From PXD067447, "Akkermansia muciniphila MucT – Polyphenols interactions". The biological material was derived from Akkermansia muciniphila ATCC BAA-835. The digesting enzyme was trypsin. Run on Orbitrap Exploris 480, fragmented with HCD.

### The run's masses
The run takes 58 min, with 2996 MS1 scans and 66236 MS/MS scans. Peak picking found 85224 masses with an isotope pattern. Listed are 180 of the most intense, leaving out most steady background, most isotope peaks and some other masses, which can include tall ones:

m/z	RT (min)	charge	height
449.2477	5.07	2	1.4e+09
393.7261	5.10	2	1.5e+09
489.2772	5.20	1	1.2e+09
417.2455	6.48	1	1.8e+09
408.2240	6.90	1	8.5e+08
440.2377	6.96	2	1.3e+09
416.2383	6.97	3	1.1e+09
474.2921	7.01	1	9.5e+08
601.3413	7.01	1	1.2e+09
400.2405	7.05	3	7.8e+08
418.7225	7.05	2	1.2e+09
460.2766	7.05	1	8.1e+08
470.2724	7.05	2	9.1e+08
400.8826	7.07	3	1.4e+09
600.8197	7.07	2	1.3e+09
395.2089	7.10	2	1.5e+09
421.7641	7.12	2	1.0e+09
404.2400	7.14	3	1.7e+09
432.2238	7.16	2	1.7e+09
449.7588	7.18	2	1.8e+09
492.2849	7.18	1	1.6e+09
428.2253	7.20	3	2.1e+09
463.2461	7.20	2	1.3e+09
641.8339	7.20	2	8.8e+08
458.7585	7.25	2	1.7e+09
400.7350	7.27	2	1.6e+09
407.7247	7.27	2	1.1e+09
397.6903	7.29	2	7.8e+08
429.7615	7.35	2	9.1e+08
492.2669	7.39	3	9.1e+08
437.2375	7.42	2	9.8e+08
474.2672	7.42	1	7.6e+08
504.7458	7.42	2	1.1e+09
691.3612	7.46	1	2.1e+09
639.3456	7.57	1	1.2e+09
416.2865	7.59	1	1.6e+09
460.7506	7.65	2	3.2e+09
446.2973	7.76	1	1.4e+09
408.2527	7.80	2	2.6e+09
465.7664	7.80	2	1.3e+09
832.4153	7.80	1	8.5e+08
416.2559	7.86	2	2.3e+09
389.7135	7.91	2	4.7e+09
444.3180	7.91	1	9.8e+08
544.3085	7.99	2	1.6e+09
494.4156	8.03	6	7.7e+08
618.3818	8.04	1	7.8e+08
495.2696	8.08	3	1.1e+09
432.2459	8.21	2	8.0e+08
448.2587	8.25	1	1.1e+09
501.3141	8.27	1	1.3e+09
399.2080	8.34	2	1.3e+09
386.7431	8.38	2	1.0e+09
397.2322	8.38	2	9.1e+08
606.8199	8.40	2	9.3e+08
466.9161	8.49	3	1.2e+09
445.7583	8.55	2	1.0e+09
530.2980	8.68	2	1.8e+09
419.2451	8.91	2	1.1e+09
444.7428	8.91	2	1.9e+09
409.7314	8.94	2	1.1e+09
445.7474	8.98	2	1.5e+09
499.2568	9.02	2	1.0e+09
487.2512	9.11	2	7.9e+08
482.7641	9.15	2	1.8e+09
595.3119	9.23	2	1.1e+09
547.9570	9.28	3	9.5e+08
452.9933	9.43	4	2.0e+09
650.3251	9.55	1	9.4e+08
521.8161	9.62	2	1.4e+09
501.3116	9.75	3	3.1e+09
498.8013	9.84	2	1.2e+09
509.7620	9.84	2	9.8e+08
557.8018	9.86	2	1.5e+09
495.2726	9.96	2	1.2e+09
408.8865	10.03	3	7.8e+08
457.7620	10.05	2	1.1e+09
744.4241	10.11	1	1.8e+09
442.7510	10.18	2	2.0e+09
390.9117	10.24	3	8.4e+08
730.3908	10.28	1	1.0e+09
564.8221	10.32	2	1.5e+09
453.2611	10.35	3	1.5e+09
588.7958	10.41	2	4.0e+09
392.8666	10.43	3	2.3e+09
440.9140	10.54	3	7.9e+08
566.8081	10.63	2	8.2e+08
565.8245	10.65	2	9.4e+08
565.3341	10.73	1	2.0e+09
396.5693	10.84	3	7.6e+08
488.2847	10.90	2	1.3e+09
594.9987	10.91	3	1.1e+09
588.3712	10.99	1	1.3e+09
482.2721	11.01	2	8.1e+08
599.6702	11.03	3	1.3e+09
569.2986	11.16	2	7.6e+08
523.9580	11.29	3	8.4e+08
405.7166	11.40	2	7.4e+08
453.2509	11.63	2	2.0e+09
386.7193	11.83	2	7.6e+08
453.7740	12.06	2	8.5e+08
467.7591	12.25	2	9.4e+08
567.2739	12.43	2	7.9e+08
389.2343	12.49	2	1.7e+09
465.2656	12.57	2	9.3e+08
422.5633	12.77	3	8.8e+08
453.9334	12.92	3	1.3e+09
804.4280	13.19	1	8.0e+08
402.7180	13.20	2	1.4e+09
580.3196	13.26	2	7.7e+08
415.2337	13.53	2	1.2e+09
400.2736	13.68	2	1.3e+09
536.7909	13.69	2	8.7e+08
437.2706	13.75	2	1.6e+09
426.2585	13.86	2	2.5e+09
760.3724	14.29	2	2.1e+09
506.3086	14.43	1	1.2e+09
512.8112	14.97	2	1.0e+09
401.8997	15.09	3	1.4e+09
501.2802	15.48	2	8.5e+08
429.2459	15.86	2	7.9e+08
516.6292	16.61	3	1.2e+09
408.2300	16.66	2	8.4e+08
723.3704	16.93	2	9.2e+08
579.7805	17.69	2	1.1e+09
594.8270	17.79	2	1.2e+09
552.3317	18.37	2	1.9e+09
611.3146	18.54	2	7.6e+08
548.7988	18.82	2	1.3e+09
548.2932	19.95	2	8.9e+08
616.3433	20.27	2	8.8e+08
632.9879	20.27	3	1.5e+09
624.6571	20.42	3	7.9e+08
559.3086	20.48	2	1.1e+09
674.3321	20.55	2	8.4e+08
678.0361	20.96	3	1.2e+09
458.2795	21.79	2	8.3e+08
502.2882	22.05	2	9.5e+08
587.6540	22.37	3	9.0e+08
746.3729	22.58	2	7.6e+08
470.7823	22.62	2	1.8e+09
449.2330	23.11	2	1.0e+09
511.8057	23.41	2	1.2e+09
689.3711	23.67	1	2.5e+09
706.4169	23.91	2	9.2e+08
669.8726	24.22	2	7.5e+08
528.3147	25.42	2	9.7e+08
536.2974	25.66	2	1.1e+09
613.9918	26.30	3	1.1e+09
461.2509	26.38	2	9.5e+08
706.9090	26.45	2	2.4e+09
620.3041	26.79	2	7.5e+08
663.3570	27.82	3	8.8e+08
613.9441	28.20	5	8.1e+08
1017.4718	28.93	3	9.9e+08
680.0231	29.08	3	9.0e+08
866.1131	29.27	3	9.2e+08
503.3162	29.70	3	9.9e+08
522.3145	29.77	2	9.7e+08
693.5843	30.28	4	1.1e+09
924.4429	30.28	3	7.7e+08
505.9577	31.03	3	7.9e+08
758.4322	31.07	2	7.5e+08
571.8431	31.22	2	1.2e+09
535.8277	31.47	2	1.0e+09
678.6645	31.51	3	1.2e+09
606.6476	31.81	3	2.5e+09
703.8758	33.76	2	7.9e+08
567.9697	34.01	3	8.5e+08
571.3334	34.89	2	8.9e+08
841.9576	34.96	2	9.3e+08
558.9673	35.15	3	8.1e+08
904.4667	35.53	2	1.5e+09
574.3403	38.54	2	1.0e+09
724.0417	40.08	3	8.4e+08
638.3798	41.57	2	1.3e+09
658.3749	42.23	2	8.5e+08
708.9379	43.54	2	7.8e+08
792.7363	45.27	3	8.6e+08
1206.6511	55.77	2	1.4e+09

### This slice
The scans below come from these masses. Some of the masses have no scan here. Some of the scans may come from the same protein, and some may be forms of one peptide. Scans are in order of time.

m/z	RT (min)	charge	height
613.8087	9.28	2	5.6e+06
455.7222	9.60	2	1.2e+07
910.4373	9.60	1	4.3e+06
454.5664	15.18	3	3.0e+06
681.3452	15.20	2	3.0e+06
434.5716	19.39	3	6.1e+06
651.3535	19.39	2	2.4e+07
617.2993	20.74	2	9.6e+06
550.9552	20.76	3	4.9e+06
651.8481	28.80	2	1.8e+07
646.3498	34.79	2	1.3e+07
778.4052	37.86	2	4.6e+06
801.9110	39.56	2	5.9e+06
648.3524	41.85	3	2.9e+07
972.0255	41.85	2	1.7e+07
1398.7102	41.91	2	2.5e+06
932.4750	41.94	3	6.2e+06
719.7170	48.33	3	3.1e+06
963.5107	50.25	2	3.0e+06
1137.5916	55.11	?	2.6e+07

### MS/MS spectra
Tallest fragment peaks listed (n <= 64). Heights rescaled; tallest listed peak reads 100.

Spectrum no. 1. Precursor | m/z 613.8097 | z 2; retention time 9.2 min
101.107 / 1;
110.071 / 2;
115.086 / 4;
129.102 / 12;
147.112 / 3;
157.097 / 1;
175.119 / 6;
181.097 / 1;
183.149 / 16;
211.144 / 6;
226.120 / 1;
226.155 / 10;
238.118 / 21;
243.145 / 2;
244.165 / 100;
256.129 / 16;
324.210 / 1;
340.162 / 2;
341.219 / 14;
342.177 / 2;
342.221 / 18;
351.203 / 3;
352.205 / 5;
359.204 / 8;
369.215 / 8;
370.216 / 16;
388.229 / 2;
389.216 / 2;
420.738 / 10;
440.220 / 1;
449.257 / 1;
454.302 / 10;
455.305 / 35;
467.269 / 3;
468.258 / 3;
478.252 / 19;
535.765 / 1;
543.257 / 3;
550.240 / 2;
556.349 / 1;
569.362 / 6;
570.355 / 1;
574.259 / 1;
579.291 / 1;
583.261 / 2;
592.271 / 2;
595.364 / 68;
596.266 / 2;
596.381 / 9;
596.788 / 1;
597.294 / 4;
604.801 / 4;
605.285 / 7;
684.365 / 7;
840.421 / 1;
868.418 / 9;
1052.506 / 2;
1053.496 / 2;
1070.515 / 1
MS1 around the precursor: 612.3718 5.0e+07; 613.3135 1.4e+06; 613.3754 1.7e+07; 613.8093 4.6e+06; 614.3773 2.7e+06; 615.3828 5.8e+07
Peak assignments: y1 (175.119), y3 (359.204), y6 (684.365), y7^2 (420.738), y8^2 (478.252), y9 (1070.515), y9^2 (535.765), b2 (157.097), b5 (543.257), b8 (868.418), b10 (1052.506), y3-NH3 (342.177), y9-NH3 (1053.496), a2 (129.102), a8 (840.421), prec-H2O^2 (604.801)
Top hit: GVDDRPVEPSR
Certainty: 99%

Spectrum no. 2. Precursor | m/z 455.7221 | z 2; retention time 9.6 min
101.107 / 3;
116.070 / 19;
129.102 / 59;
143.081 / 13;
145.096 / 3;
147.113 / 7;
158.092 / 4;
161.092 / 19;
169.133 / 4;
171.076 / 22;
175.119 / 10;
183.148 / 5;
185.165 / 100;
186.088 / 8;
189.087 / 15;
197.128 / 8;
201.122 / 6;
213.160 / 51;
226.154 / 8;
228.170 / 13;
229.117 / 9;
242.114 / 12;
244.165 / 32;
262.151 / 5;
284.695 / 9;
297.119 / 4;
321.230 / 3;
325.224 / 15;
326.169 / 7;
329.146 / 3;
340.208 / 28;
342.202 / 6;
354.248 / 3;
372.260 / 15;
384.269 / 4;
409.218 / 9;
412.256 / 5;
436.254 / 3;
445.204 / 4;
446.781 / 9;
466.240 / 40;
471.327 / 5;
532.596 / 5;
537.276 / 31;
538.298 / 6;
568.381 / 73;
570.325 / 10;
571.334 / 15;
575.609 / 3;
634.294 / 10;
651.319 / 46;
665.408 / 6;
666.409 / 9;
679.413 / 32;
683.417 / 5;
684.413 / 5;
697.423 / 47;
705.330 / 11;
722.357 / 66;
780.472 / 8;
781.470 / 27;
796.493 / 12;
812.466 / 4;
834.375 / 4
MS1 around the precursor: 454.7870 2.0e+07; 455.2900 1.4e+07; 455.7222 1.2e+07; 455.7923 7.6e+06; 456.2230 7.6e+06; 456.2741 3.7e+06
Peak assignments: y1 (175.119), y2 (262.151), y3 (409.218), y4 (466.240), y5 (537.276), y6 (651.319), y7 (722.357), b2 (189.087), b5 (445.204), y1-NH3 (158.092), y6-NH3 (634.294), y7-NH3 (705.330), b2-H2O (171.076), b3-H2O (242.114), a2 (161.092)
Top hit: STANAGFSR
Certainty: 99%

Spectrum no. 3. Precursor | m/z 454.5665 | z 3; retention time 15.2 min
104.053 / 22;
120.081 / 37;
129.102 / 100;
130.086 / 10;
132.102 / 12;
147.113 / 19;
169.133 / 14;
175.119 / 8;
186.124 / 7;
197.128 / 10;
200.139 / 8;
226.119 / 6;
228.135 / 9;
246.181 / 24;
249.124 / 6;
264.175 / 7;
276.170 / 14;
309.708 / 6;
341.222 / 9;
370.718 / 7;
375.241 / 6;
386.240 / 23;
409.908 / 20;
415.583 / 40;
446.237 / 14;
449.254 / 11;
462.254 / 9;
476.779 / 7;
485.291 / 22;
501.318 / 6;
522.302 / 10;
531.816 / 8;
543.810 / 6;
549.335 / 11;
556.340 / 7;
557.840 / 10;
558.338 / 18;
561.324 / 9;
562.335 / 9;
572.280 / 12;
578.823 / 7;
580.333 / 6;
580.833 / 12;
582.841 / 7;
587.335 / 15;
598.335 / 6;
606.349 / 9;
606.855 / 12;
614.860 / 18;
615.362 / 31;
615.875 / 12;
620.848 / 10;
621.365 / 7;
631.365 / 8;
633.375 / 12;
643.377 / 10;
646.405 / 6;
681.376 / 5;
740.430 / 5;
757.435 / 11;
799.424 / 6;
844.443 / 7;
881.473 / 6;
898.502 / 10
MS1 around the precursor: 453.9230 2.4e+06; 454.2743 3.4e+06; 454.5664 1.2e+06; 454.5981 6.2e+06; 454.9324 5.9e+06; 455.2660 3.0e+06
Peak assignments: y1 (132.102), b5 (643.377), b7 (844.443), b10^2 (572.280), b8-H2O^2 (462.254), Imm-M (104.053)
Top hit: KRLNMNSPSDSI
Certainty: 90%

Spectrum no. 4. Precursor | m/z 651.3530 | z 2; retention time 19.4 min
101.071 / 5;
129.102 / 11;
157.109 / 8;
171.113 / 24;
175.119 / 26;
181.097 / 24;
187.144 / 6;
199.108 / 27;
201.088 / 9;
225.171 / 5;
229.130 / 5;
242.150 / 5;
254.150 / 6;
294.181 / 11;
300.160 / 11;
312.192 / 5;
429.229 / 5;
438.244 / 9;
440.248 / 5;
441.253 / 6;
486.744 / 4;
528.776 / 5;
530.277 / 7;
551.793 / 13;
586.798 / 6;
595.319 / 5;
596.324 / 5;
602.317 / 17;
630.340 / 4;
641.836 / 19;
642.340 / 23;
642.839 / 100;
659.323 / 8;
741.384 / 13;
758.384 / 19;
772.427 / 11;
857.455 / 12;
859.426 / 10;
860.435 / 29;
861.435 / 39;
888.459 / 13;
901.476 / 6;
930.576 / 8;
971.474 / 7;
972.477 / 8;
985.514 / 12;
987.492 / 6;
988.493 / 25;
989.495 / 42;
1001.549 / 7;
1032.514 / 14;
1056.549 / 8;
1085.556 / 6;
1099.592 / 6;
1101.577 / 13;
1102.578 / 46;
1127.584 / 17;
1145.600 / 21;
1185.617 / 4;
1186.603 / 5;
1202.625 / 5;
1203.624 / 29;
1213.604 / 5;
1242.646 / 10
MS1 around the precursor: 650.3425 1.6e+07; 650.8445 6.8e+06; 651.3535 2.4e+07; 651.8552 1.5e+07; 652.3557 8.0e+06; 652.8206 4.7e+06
Peak assignments: y1 (175.119), y7 (772.427), y8 (901.476), y9 (1032.514), y10 (1145.600), b4 (530.277), b5 (659.323), b6 (758.384), b7 (857.455), b7^2 (429.229), b8 (985.514), b9 (1056.549), b9^2 (528.776), b10 (1127.584), y1-H2O (157.109), y2-NH3 (229.130), a10 (1099.592), prec-H2O^2 (642.340), prec-NH3^2 (642.839), Imm-Q (101.071)
Top hit: RIMEEVVQAAR
Certainty: 99%

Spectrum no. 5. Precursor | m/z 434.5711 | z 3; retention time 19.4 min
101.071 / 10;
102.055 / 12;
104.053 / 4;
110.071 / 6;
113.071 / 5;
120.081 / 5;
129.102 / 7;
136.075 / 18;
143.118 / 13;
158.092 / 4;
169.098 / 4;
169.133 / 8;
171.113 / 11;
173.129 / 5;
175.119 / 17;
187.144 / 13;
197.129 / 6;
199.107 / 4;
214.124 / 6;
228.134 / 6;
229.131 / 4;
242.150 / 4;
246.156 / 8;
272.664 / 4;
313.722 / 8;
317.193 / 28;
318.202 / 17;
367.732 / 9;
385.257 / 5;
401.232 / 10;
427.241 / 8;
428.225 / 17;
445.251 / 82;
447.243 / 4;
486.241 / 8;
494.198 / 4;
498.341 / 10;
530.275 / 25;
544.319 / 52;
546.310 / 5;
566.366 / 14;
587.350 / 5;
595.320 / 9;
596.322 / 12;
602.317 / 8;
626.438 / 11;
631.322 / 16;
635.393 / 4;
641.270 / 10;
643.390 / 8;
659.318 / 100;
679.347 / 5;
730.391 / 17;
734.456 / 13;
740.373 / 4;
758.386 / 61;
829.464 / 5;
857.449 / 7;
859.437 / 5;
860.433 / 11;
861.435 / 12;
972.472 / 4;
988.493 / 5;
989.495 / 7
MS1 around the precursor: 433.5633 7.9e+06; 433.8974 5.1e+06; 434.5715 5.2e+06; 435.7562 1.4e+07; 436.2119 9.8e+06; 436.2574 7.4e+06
The same neutral mass as scan 4, in a different charge state and at about the same time. The peaks in common include scan 4's b4, b5, b6, b7 and y1.
Peak assignments: y1 (175.119), y2 (246.156), y3 (317.193), y4 (445.251), y5 (544.319), y5^2 (272.664), y6 (643.390), b3 (401.232), b4 (530.275), b5 (659.318), b6 (758.386), b7 (857.449), y1-NH3 (158.092), y2-NH3 (229.131), y4-H2O (427.241), y4-NH3 (428.225), b6-H2O (740.373), a5 (631.322), a6 (730.391), a7 (829.464), internal-VQ (228.134), Imm-Q (101.071), Imm-E (102.055), Imm-M (104.053)
Top hit: RIMEEVVQAAR
Certainty: 99%

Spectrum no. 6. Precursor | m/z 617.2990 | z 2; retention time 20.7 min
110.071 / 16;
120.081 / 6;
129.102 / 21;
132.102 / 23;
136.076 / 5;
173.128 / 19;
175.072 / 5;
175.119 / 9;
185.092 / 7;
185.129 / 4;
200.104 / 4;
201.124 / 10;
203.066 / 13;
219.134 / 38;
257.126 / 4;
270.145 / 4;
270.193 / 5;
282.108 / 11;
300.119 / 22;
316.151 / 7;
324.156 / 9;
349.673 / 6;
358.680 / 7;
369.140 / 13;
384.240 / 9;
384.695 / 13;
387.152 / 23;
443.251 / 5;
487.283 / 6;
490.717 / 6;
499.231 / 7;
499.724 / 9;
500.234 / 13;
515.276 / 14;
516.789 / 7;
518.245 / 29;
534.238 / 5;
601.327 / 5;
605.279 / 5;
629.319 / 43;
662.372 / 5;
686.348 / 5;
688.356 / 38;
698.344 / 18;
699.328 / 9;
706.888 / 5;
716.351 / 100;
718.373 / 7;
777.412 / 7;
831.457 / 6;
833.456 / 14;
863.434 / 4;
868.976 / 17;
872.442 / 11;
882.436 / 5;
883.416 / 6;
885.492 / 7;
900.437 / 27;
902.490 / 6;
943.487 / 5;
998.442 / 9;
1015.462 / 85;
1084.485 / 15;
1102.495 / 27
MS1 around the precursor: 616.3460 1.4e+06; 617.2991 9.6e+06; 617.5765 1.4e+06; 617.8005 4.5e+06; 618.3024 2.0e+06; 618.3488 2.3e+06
Compared with scan 3, this peptide measures about 128.09 Da lighter. The peaks in common include that scan's y1. Shifted by that mass: scan 3's b5 to 515.276 (b4 here), b7 to 716.351 (b6 here).
Peak assignments: y1 (132.102), y2 (219.134), y5 (518.245), y6 (605.279), b2 (270.193), b3 (384.240), b4 (515.276), b5 (629.319), b6 (716.351), b6^2 (358.680), b8 (900.437), b9 (1015.462), b10 (1102.495), y2-H2O (201.124), y3-H2O (316.151), y5-H2O (500.234), b6-H2O (698.344), b6-NH3 (699.328), b6-H2O^2 (349.673), b8-NH3 (883.416), b9-NH3 (998.442), b9-H2O^2 (499.231), b9-NH3^2 (499.724), b10-H2O (1084.485), a4 (487.283), a5 (601.327), a6 (688.356), a8 (872.442), internal-SD-CO (175.072), internal-SP (185.092), internal-SD (203.066), internal-PSD-H2O (282.108), internal-PSD (300.119), internal-SPSD (387.152)
Top hit: RLNMNSPSDSI
Certainty: 99%

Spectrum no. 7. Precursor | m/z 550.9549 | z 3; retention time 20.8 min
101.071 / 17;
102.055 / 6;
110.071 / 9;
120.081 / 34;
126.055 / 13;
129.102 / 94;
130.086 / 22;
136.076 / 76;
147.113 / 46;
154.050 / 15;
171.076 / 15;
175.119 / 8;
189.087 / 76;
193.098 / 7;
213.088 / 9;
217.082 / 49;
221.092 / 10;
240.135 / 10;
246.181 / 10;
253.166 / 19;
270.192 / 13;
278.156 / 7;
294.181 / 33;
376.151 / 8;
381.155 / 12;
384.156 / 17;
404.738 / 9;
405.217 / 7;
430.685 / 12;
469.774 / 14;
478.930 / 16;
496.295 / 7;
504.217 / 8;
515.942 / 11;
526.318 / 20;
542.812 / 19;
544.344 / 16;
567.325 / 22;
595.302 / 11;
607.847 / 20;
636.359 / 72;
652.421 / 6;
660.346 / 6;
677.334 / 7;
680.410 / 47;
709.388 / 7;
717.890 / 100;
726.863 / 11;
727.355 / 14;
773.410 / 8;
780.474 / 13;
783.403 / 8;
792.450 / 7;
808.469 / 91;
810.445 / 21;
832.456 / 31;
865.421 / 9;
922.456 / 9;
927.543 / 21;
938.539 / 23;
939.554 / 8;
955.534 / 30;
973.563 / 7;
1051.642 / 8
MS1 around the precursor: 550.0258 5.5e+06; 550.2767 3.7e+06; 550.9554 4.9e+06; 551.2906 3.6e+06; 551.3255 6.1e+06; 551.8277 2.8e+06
Peak assignments: y1 (147.113), y2 (246.181), y5 (544.344), y7 (810.445), y8 (938.539), y8^2 (469.774), y9^2 (526.318), y10^2 (607.847), y11^2 (636.359), y12^2 (717.890), y12^3 (478.930), b2 (217.082), y1-H2O (129.102), y1-NH3 (130.086), y13-H2O^2 (773.410), a2 (189.087), internal-YG-CO (193.098), internal-YG (221.092), internal-YGY (384.156), Imm-Q (101.071), Imm-E (102.055), Imm-H (110.071), Imm-Y (136.076)
Top hit: SEYGYLKEHGLQVK
Certainty: 99%
Probably mixed in: LRPEALQFK, 2+, precursor 551.33. Ions: b2 (270.192), y2 (294.181), b5 (567.325), b6 (680.410), b7 (808.469), y7 (832.456), b8 (955.534)

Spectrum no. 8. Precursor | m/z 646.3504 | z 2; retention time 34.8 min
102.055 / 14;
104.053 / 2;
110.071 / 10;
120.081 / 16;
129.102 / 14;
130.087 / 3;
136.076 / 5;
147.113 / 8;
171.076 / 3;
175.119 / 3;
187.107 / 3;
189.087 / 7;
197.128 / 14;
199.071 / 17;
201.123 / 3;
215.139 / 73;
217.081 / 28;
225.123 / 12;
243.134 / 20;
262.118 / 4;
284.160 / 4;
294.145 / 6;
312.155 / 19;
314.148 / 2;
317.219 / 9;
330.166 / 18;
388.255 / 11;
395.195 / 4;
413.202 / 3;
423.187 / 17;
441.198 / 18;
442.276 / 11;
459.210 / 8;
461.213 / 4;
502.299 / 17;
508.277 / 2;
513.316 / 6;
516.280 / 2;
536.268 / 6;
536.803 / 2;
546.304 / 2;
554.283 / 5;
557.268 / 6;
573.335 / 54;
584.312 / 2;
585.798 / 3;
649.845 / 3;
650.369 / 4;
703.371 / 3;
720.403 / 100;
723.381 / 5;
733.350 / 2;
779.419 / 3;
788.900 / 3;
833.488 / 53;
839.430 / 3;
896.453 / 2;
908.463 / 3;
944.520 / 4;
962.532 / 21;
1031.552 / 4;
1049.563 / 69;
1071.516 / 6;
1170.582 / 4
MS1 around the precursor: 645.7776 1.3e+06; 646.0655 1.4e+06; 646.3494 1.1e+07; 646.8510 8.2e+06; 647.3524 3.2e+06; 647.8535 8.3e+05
Peak assignments: y1 (147.113), y3 (317.219), y4 (388.255), y5 (502.299), y6 (573.335), y7 (720.403), y8 (833.488), y9 (962.532), y10 (1049.563), b2 (243.134), b3 (330.166), b4 (459.210), y1-H2O (129.102), y1-NH3 (130.087), y7-NH3 (703.371), y9-H2O (944.520), y10-H2O (1031.552), y10-H2O^2 (516.280), b2-H2O (225.123), b3-H2O (312.155), b4-H2O (441.198), b5-H2O (554.283), a1 (102.055), a2 (215.139), internal-SE-CO (189.087), internal-SE-H2O (199.071), internal-LS (201.123), internal-SE (217.081), internal-ANAG (314.148), Imm-F (120.081)
Top hit: ELSELFANAGIK
Certainty: 99%

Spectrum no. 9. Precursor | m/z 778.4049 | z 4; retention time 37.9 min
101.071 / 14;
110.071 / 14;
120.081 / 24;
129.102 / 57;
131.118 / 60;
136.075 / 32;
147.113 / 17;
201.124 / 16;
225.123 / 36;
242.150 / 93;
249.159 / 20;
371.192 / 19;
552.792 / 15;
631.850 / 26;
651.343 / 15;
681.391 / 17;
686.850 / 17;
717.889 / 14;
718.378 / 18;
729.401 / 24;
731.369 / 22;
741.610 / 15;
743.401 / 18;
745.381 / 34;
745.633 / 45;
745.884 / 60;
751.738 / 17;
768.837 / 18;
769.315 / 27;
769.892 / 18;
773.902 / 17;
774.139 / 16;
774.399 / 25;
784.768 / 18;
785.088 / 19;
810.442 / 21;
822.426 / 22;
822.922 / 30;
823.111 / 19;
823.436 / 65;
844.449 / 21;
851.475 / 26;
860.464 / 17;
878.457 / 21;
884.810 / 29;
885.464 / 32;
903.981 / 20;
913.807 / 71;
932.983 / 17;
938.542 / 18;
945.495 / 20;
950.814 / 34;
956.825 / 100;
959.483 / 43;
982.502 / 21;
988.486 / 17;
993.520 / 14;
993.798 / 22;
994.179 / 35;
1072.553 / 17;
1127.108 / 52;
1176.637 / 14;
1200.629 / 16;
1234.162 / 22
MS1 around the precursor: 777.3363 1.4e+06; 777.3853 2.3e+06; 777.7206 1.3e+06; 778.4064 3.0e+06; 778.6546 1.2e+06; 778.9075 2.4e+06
Peak assignments: y1 (147.113), y7 (810.442), y8 (938.542), y12^2 (717.889), y15^2 (903.981), y19^2 (1127.108), y19^3 (751.738), y20^2 (1176.637), y20^3 (784.768), y21^2 (1234.162), y21^3 (823.111), y23^3 (884.810), y24^3 (913.807), y25^3 (956.825), b2 (242.150), b3 (371.192), b14^2 (773.902), b26^3 (988.486), y1-H2O (129.102), b2-NH3 (225.123), Imm-Q (101.071), Imm-H (110.071), Imm-F (120.081), Imm-Y (136.075), b14^2 13C (774.399)
Top hit: LQESGQDVSFIVRSEYGYLKEHGLQVK via the M+1 peak
Certainty: 95%

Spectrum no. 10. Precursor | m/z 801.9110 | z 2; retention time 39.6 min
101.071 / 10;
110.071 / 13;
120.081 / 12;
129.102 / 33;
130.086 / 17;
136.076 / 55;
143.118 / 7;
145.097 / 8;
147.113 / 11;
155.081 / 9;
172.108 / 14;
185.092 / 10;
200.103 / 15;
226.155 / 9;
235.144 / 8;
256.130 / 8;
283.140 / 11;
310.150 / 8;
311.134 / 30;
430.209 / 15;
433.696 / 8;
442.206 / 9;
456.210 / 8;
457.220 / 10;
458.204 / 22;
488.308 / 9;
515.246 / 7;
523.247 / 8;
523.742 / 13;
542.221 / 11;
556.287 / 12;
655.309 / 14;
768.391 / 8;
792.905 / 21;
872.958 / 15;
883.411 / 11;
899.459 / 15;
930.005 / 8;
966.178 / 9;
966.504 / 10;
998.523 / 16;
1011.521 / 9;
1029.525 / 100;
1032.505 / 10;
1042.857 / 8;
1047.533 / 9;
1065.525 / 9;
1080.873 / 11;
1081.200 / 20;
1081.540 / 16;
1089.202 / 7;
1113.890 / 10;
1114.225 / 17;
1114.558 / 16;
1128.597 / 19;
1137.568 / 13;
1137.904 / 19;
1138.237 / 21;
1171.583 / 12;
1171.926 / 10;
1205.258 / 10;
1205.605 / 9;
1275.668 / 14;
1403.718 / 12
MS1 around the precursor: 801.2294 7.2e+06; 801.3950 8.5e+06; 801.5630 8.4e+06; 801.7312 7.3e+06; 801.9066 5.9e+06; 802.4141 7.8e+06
Peak assignments: y1 (147.113), y4 (488.308), y8 (1029.525), y9 (1128.597), y10 (1275.668), y12 (1403.718), b2 (200.103), y1-H2O (129.102), y1-NH3 (130.086), y8-H2O (1011.521), b4-H2O (310.150), b4-NH3 (311.134), b5-H2O (457.220), b5-NH3 (458.204), b6-H2O (556.287), a1 (101.071), a2 (172.108), prec-H2O^2 (792.905), internal-PEWE (542.221), internal-PEWEL (655.309), internal-PEWELL (768.391), Imm-F (120.081)
Top hit: QAGAFVPEWELLDK
Certainty: 90%

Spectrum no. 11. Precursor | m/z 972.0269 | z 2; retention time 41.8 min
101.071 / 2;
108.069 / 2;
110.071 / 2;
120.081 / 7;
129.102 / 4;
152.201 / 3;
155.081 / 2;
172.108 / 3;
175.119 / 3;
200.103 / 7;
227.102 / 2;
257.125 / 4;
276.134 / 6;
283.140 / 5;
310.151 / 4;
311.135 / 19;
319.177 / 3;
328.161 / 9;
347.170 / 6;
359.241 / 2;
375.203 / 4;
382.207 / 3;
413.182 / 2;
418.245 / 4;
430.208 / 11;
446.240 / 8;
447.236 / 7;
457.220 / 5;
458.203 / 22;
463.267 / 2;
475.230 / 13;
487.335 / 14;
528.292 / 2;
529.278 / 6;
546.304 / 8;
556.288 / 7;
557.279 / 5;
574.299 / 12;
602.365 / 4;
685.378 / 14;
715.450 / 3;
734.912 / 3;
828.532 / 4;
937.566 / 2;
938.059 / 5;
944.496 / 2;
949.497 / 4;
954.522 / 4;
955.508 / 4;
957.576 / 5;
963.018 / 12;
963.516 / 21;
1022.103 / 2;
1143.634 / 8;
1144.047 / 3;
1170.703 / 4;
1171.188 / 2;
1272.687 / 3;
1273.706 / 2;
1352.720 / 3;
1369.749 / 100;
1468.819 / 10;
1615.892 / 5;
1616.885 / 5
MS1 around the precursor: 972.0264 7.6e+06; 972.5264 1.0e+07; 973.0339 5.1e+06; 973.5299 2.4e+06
Relative to scan 10, the neutral mass is about 340.23 Da heavier. Shared peaks include that scan's b2. Shifted by that mass: scan 10's y1 to 487.335 (y4 here), y4 to 828.532 (y7 here), y8 to 1369.749 (y11 here), y9 to 1468.819 (y12 here), y10 to 1615.892 (y13 here).
Peak assignments: y1 (175.119), y3 (359.241), y4 (487.335), y5 (602.365), y6 (715.450), y7 (828.532), y8 (957.576), y10 (1272.687), y11 (1369.749), y11^2 (685.378), y12 (1468.819), y12^2 (734.912), y13 (1615.892), b2 (200.103), b3 (257.125), b4 (328.161), b5 (475.230), b6 (574.299), y11-NH3 (1352.720), b4-H2O (310.151), b4-NH3 (311.135), b5-H2O (457.220), b5-NH3 (458.203), b6-H2O (556.288), b6-NH3 (557.279), a1 (101.071), a2 (172.108), a5 (447.236), a6 (546.304), prec-H2O^2 (963.018), prec-NH3^2 (963.516), internal-PE (227.102), internal-GAF (276.134), internal-AGAF (347.170), internal-GAFV (375.203), internal-PEW (413.182), Imm-F (120.081), y13 13C (1616.885)
Top hit: QAGAFVPEWELLDKAIR
Certainty: 99%

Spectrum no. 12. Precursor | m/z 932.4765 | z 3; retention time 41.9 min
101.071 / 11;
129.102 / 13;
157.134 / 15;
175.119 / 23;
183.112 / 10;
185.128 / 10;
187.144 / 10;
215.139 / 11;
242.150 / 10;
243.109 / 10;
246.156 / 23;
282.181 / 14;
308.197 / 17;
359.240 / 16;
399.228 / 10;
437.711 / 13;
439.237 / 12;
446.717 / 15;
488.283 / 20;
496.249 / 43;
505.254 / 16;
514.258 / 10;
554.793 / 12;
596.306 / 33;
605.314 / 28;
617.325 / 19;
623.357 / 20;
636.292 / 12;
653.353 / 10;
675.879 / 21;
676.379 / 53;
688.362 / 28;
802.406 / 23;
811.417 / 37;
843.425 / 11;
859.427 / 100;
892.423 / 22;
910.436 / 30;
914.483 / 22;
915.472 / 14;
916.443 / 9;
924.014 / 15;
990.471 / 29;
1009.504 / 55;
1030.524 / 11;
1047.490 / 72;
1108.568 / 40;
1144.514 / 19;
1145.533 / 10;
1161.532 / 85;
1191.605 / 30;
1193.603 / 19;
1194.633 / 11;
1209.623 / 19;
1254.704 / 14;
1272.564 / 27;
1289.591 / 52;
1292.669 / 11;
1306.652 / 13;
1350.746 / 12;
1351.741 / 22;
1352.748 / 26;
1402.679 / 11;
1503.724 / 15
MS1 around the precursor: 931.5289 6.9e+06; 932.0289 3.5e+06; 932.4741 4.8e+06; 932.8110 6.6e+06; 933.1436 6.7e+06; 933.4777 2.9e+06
Peak assignments: y1 (175.119), y2 (246.156), y3 (359.240), y4 (488.283), y5 (617.325), y6 (688.362), y7 (802.406), y8 (859.427), y9 (990.471), y10 (1047.490), y11 (1161.532), y12 (1289.591), y13 (1402.679), y14 (1503.724), b2 (185.128), b3 (282.181), b6 (623.357), y11-NH3 (1144.514), y12-NH3 (1272.564), y12-H2O^2 (636.292), a2 (157.134), internal-TL-CO (187.144), internal-TL (215.139), internal-LQ (242.150), internal-QN (243.109), internal-LPP (308.197), internal-PPLM (439.237), Imm-Q (101.071)
Top hit: ALPPLMGPDTTVVTLQNGMGNAEEIAR
Certainty: 99%

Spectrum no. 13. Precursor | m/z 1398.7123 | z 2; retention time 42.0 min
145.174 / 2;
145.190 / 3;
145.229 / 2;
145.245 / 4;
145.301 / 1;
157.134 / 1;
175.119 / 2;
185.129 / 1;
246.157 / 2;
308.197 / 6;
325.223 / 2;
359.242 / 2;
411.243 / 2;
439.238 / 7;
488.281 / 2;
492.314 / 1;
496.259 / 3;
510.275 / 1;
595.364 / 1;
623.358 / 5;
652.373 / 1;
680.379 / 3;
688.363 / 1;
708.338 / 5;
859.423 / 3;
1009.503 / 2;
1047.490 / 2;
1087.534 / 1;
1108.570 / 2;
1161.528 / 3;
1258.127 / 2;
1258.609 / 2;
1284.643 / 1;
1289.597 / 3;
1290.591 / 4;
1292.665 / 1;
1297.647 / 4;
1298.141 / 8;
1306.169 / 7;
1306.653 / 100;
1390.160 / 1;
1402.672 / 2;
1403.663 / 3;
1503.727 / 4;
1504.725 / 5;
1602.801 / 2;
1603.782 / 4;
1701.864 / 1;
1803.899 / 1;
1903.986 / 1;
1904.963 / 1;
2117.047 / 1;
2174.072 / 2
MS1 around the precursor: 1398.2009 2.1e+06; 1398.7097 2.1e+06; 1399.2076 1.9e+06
Peak assignments: y1 (175.119), y2 (246.157), y3 (359.242), y4 (488.281), y6 (688.363), y8 (859.423), y10 (1047.490), y11 (1161.528), y12 (1289.597), y13 (1402.672), y14 (1503.727), y15 (1602.801), y16 (1701.864), y18 (1903.986), y25^2 (1306.169), b2 (185.129), b5 (492.314), b6 (623.358), b7 (680.379), y25-NH3^2 (1297.647), a2 (157.134), a6 (595.364), internal-LPP (308.197), internal-PPLM (439.238), internal-PPLMG (496.259), y12 13C (1290.591), y25-NH3^2 13C (1298.141), y14 13C (1504.725)
Top hit: ALPPLMGPDTTVVTLQNGMGNAEEIAR via the M+1 peak
Certainty: 70%
Alternative assignments: ALPPLMGPDTTVVTLQ[Deamidated]NGMGNAEEIAR (confidence 15%); ALPPLMGPDTTVVTLQN[Deamidated]GMGNAEEIAR (confidence 10%)
Deamidation and a 13C precursor both add about 1 Da.

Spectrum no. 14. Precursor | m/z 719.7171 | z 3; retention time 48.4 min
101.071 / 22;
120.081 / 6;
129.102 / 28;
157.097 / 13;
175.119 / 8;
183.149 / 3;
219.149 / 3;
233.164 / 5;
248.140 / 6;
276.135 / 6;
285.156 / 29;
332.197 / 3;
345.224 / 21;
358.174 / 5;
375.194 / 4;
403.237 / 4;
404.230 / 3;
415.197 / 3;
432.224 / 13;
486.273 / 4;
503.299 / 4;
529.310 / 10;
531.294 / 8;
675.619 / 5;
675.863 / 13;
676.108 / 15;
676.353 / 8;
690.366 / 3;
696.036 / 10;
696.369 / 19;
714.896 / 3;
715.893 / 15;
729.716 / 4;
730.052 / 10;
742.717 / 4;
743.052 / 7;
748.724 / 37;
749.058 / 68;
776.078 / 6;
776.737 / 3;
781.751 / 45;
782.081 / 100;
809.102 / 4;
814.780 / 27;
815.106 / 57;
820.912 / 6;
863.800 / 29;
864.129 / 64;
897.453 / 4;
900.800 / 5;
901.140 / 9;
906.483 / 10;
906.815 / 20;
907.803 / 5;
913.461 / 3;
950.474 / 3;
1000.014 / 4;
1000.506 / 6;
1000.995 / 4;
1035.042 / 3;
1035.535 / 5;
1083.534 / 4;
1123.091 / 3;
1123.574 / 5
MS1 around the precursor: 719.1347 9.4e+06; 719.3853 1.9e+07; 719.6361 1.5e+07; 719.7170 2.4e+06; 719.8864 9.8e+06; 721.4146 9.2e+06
Peak assignments: y1 (175.119), y3 (375.194), y9 (897.453), y10 (1083.534), y15^2 (820.912), b3 (332.197), b4 (403.237), y3-NH3 (358.174), a2 (233.164), Imm-F (120.081)
Top hit: FIAALPIEAFWGVGHATAER via the M+1 peak
Certainty: 55%

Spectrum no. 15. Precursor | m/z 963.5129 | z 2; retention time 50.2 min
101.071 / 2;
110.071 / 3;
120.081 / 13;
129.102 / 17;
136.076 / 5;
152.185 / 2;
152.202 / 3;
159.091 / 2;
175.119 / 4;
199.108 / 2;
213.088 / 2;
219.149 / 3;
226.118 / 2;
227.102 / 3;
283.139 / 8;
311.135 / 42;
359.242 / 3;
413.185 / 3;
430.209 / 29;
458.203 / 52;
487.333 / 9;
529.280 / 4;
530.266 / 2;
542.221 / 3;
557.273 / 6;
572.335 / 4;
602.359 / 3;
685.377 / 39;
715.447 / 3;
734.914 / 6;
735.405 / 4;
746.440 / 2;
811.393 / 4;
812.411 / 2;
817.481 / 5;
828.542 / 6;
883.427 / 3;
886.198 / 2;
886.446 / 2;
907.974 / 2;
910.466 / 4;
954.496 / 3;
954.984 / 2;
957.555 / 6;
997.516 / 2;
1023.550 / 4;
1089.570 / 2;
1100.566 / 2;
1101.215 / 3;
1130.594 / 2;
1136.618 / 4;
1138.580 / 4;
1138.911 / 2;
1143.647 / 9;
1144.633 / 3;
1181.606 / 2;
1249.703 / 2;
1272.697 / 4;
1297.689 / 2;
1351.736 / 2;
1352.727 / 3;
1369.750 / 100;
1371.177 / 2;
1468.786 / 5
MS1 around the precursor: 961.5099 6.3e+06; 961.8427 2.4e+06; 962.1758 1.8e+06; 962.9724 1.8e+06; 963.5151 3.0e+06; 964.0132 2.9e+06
Against scan 11, this peptide measures about 17.03 Da lighter. Shared peaks include scan 11's y4, y5, y6, y7, y10, y11, y11^2 and y12^2. Shifted by that mass: that scan's b4 to 311.135, b5 to 458.203, b6 to 557.273.
Peak assignments: y1 (175.119), y3 (359.242), y4 (487.333), y5 (602.359), y6 (715.447), y7 (828.542), y9 (1143.647), y9^2 (572.335), y10 (1272.697), y11 (1369.750), y11^2 (685.377), y12^2 (734.914), b4 (311.135), b5 (458.203), b6 (557.273), y11-H2O (1351.736), y11-NH3 (1352.727), b15-NH3^2 (811.393), a4 (283.139), a5 (430.209), a6 (529.280), prec-H2O^2 (954.496), prec-NH3^2 (954.984), internal-PE-CO (199.108), internal-PE (227.102), internal-PEW (413.185), internal-PEWE (542.221), Imm-Q (101.071), Imm-F (120.081), Imm-W (159.091)
Top hit: [Gln->pyro-Glu]-QAGAFVPEWELLDKAIR
Certainty: 99%

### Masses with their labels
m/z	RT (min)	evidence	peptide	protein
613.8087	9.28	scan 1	GVDDRPVEPSR	dinB
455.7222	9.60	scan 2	STANAGFSR	2-dehydropantoate 2-reductase (B2UN62)
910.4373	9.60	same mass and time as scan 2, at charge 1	STANAGFSR	2-dehydropantoate 2-reductase (B2UN62)
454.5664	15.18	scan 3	KRLNMNSPSDSI	2-dehydropantoate 2-reductase (B2UN62)
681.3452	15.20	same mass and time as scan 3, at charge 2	KRLNMNSPSDSI	2-dehydropantoate 2-reductase (B2UN62)
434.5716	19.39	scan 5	RIMEEVVQAAR	2-dehydropantoate 2-reductase (B2UN62)
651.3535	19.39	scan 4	RIMEEVVQAAR	2-dehydropantoate 2-reductase (B2UN62)
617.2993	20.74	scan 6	RLNMNSPSDSI	2-dehydropantoate 2-reductase (B2UN62)
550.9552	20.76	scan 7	SEYGYLKEHGLQVK	2-dehydropantoate 2-reductase (B2UN62)
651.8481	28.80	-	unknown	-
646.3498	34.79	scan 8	ELSELFANAGIK	2-dehydropantoate 2-reductase (B2UN62)
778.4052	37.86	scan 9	LQESGQDVSFIVRSEYGYLKEHGLQVK via the M+1 peak	2-dehydropantoate 2-reductase (B2UN62)
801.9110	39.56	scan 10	QAGAFVPEWELLDK	2-dehydropantoate 2-reductase (B2UN62)
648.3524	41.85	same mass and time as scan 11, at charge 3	QAGAFVPEWELLDKAIR	2-dehydropantoate 2-reductase (B2UN62)
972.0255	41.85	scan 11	QAGAFVPEWELLDKAIR	2-dehydropantoate 2-reductase (B2UN62)
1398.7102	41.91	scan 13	ALPPLMGPDTTVVTLQNGMGNAEEIAR via the M+1 peak (uncertain)	2-dehydropantoate 2-reductase (B2UN62)
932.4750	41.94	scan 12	ALPPLMGPDTTVVTLQNGMGNAEEIAR	2-dehydropantoate 2-reductase (B2UN62)
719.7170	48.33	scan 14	FIAALPIEAFWGVGHATAER via the M+1 peak (uncertain)	dinB, if the peptide is right
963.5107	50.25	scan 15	[Gln->pyro-Glu]-QAGAFVPEWELLDKAIR	2-dehydropantoate 2-reductase (B2UN62)
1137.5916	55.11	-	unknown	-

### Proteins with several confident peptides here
- Scans 2, 3, 4, 5, 6, 7, 8, 9, 10, 11, 12, 13 and 15: 10 peptides of 2-dehydropantoate 2-reductase (Amuc_1859, B2UN62). These scans cover residues 19-45, 77-112, 161-172, 220-230 and 283-311 of its 311 residues.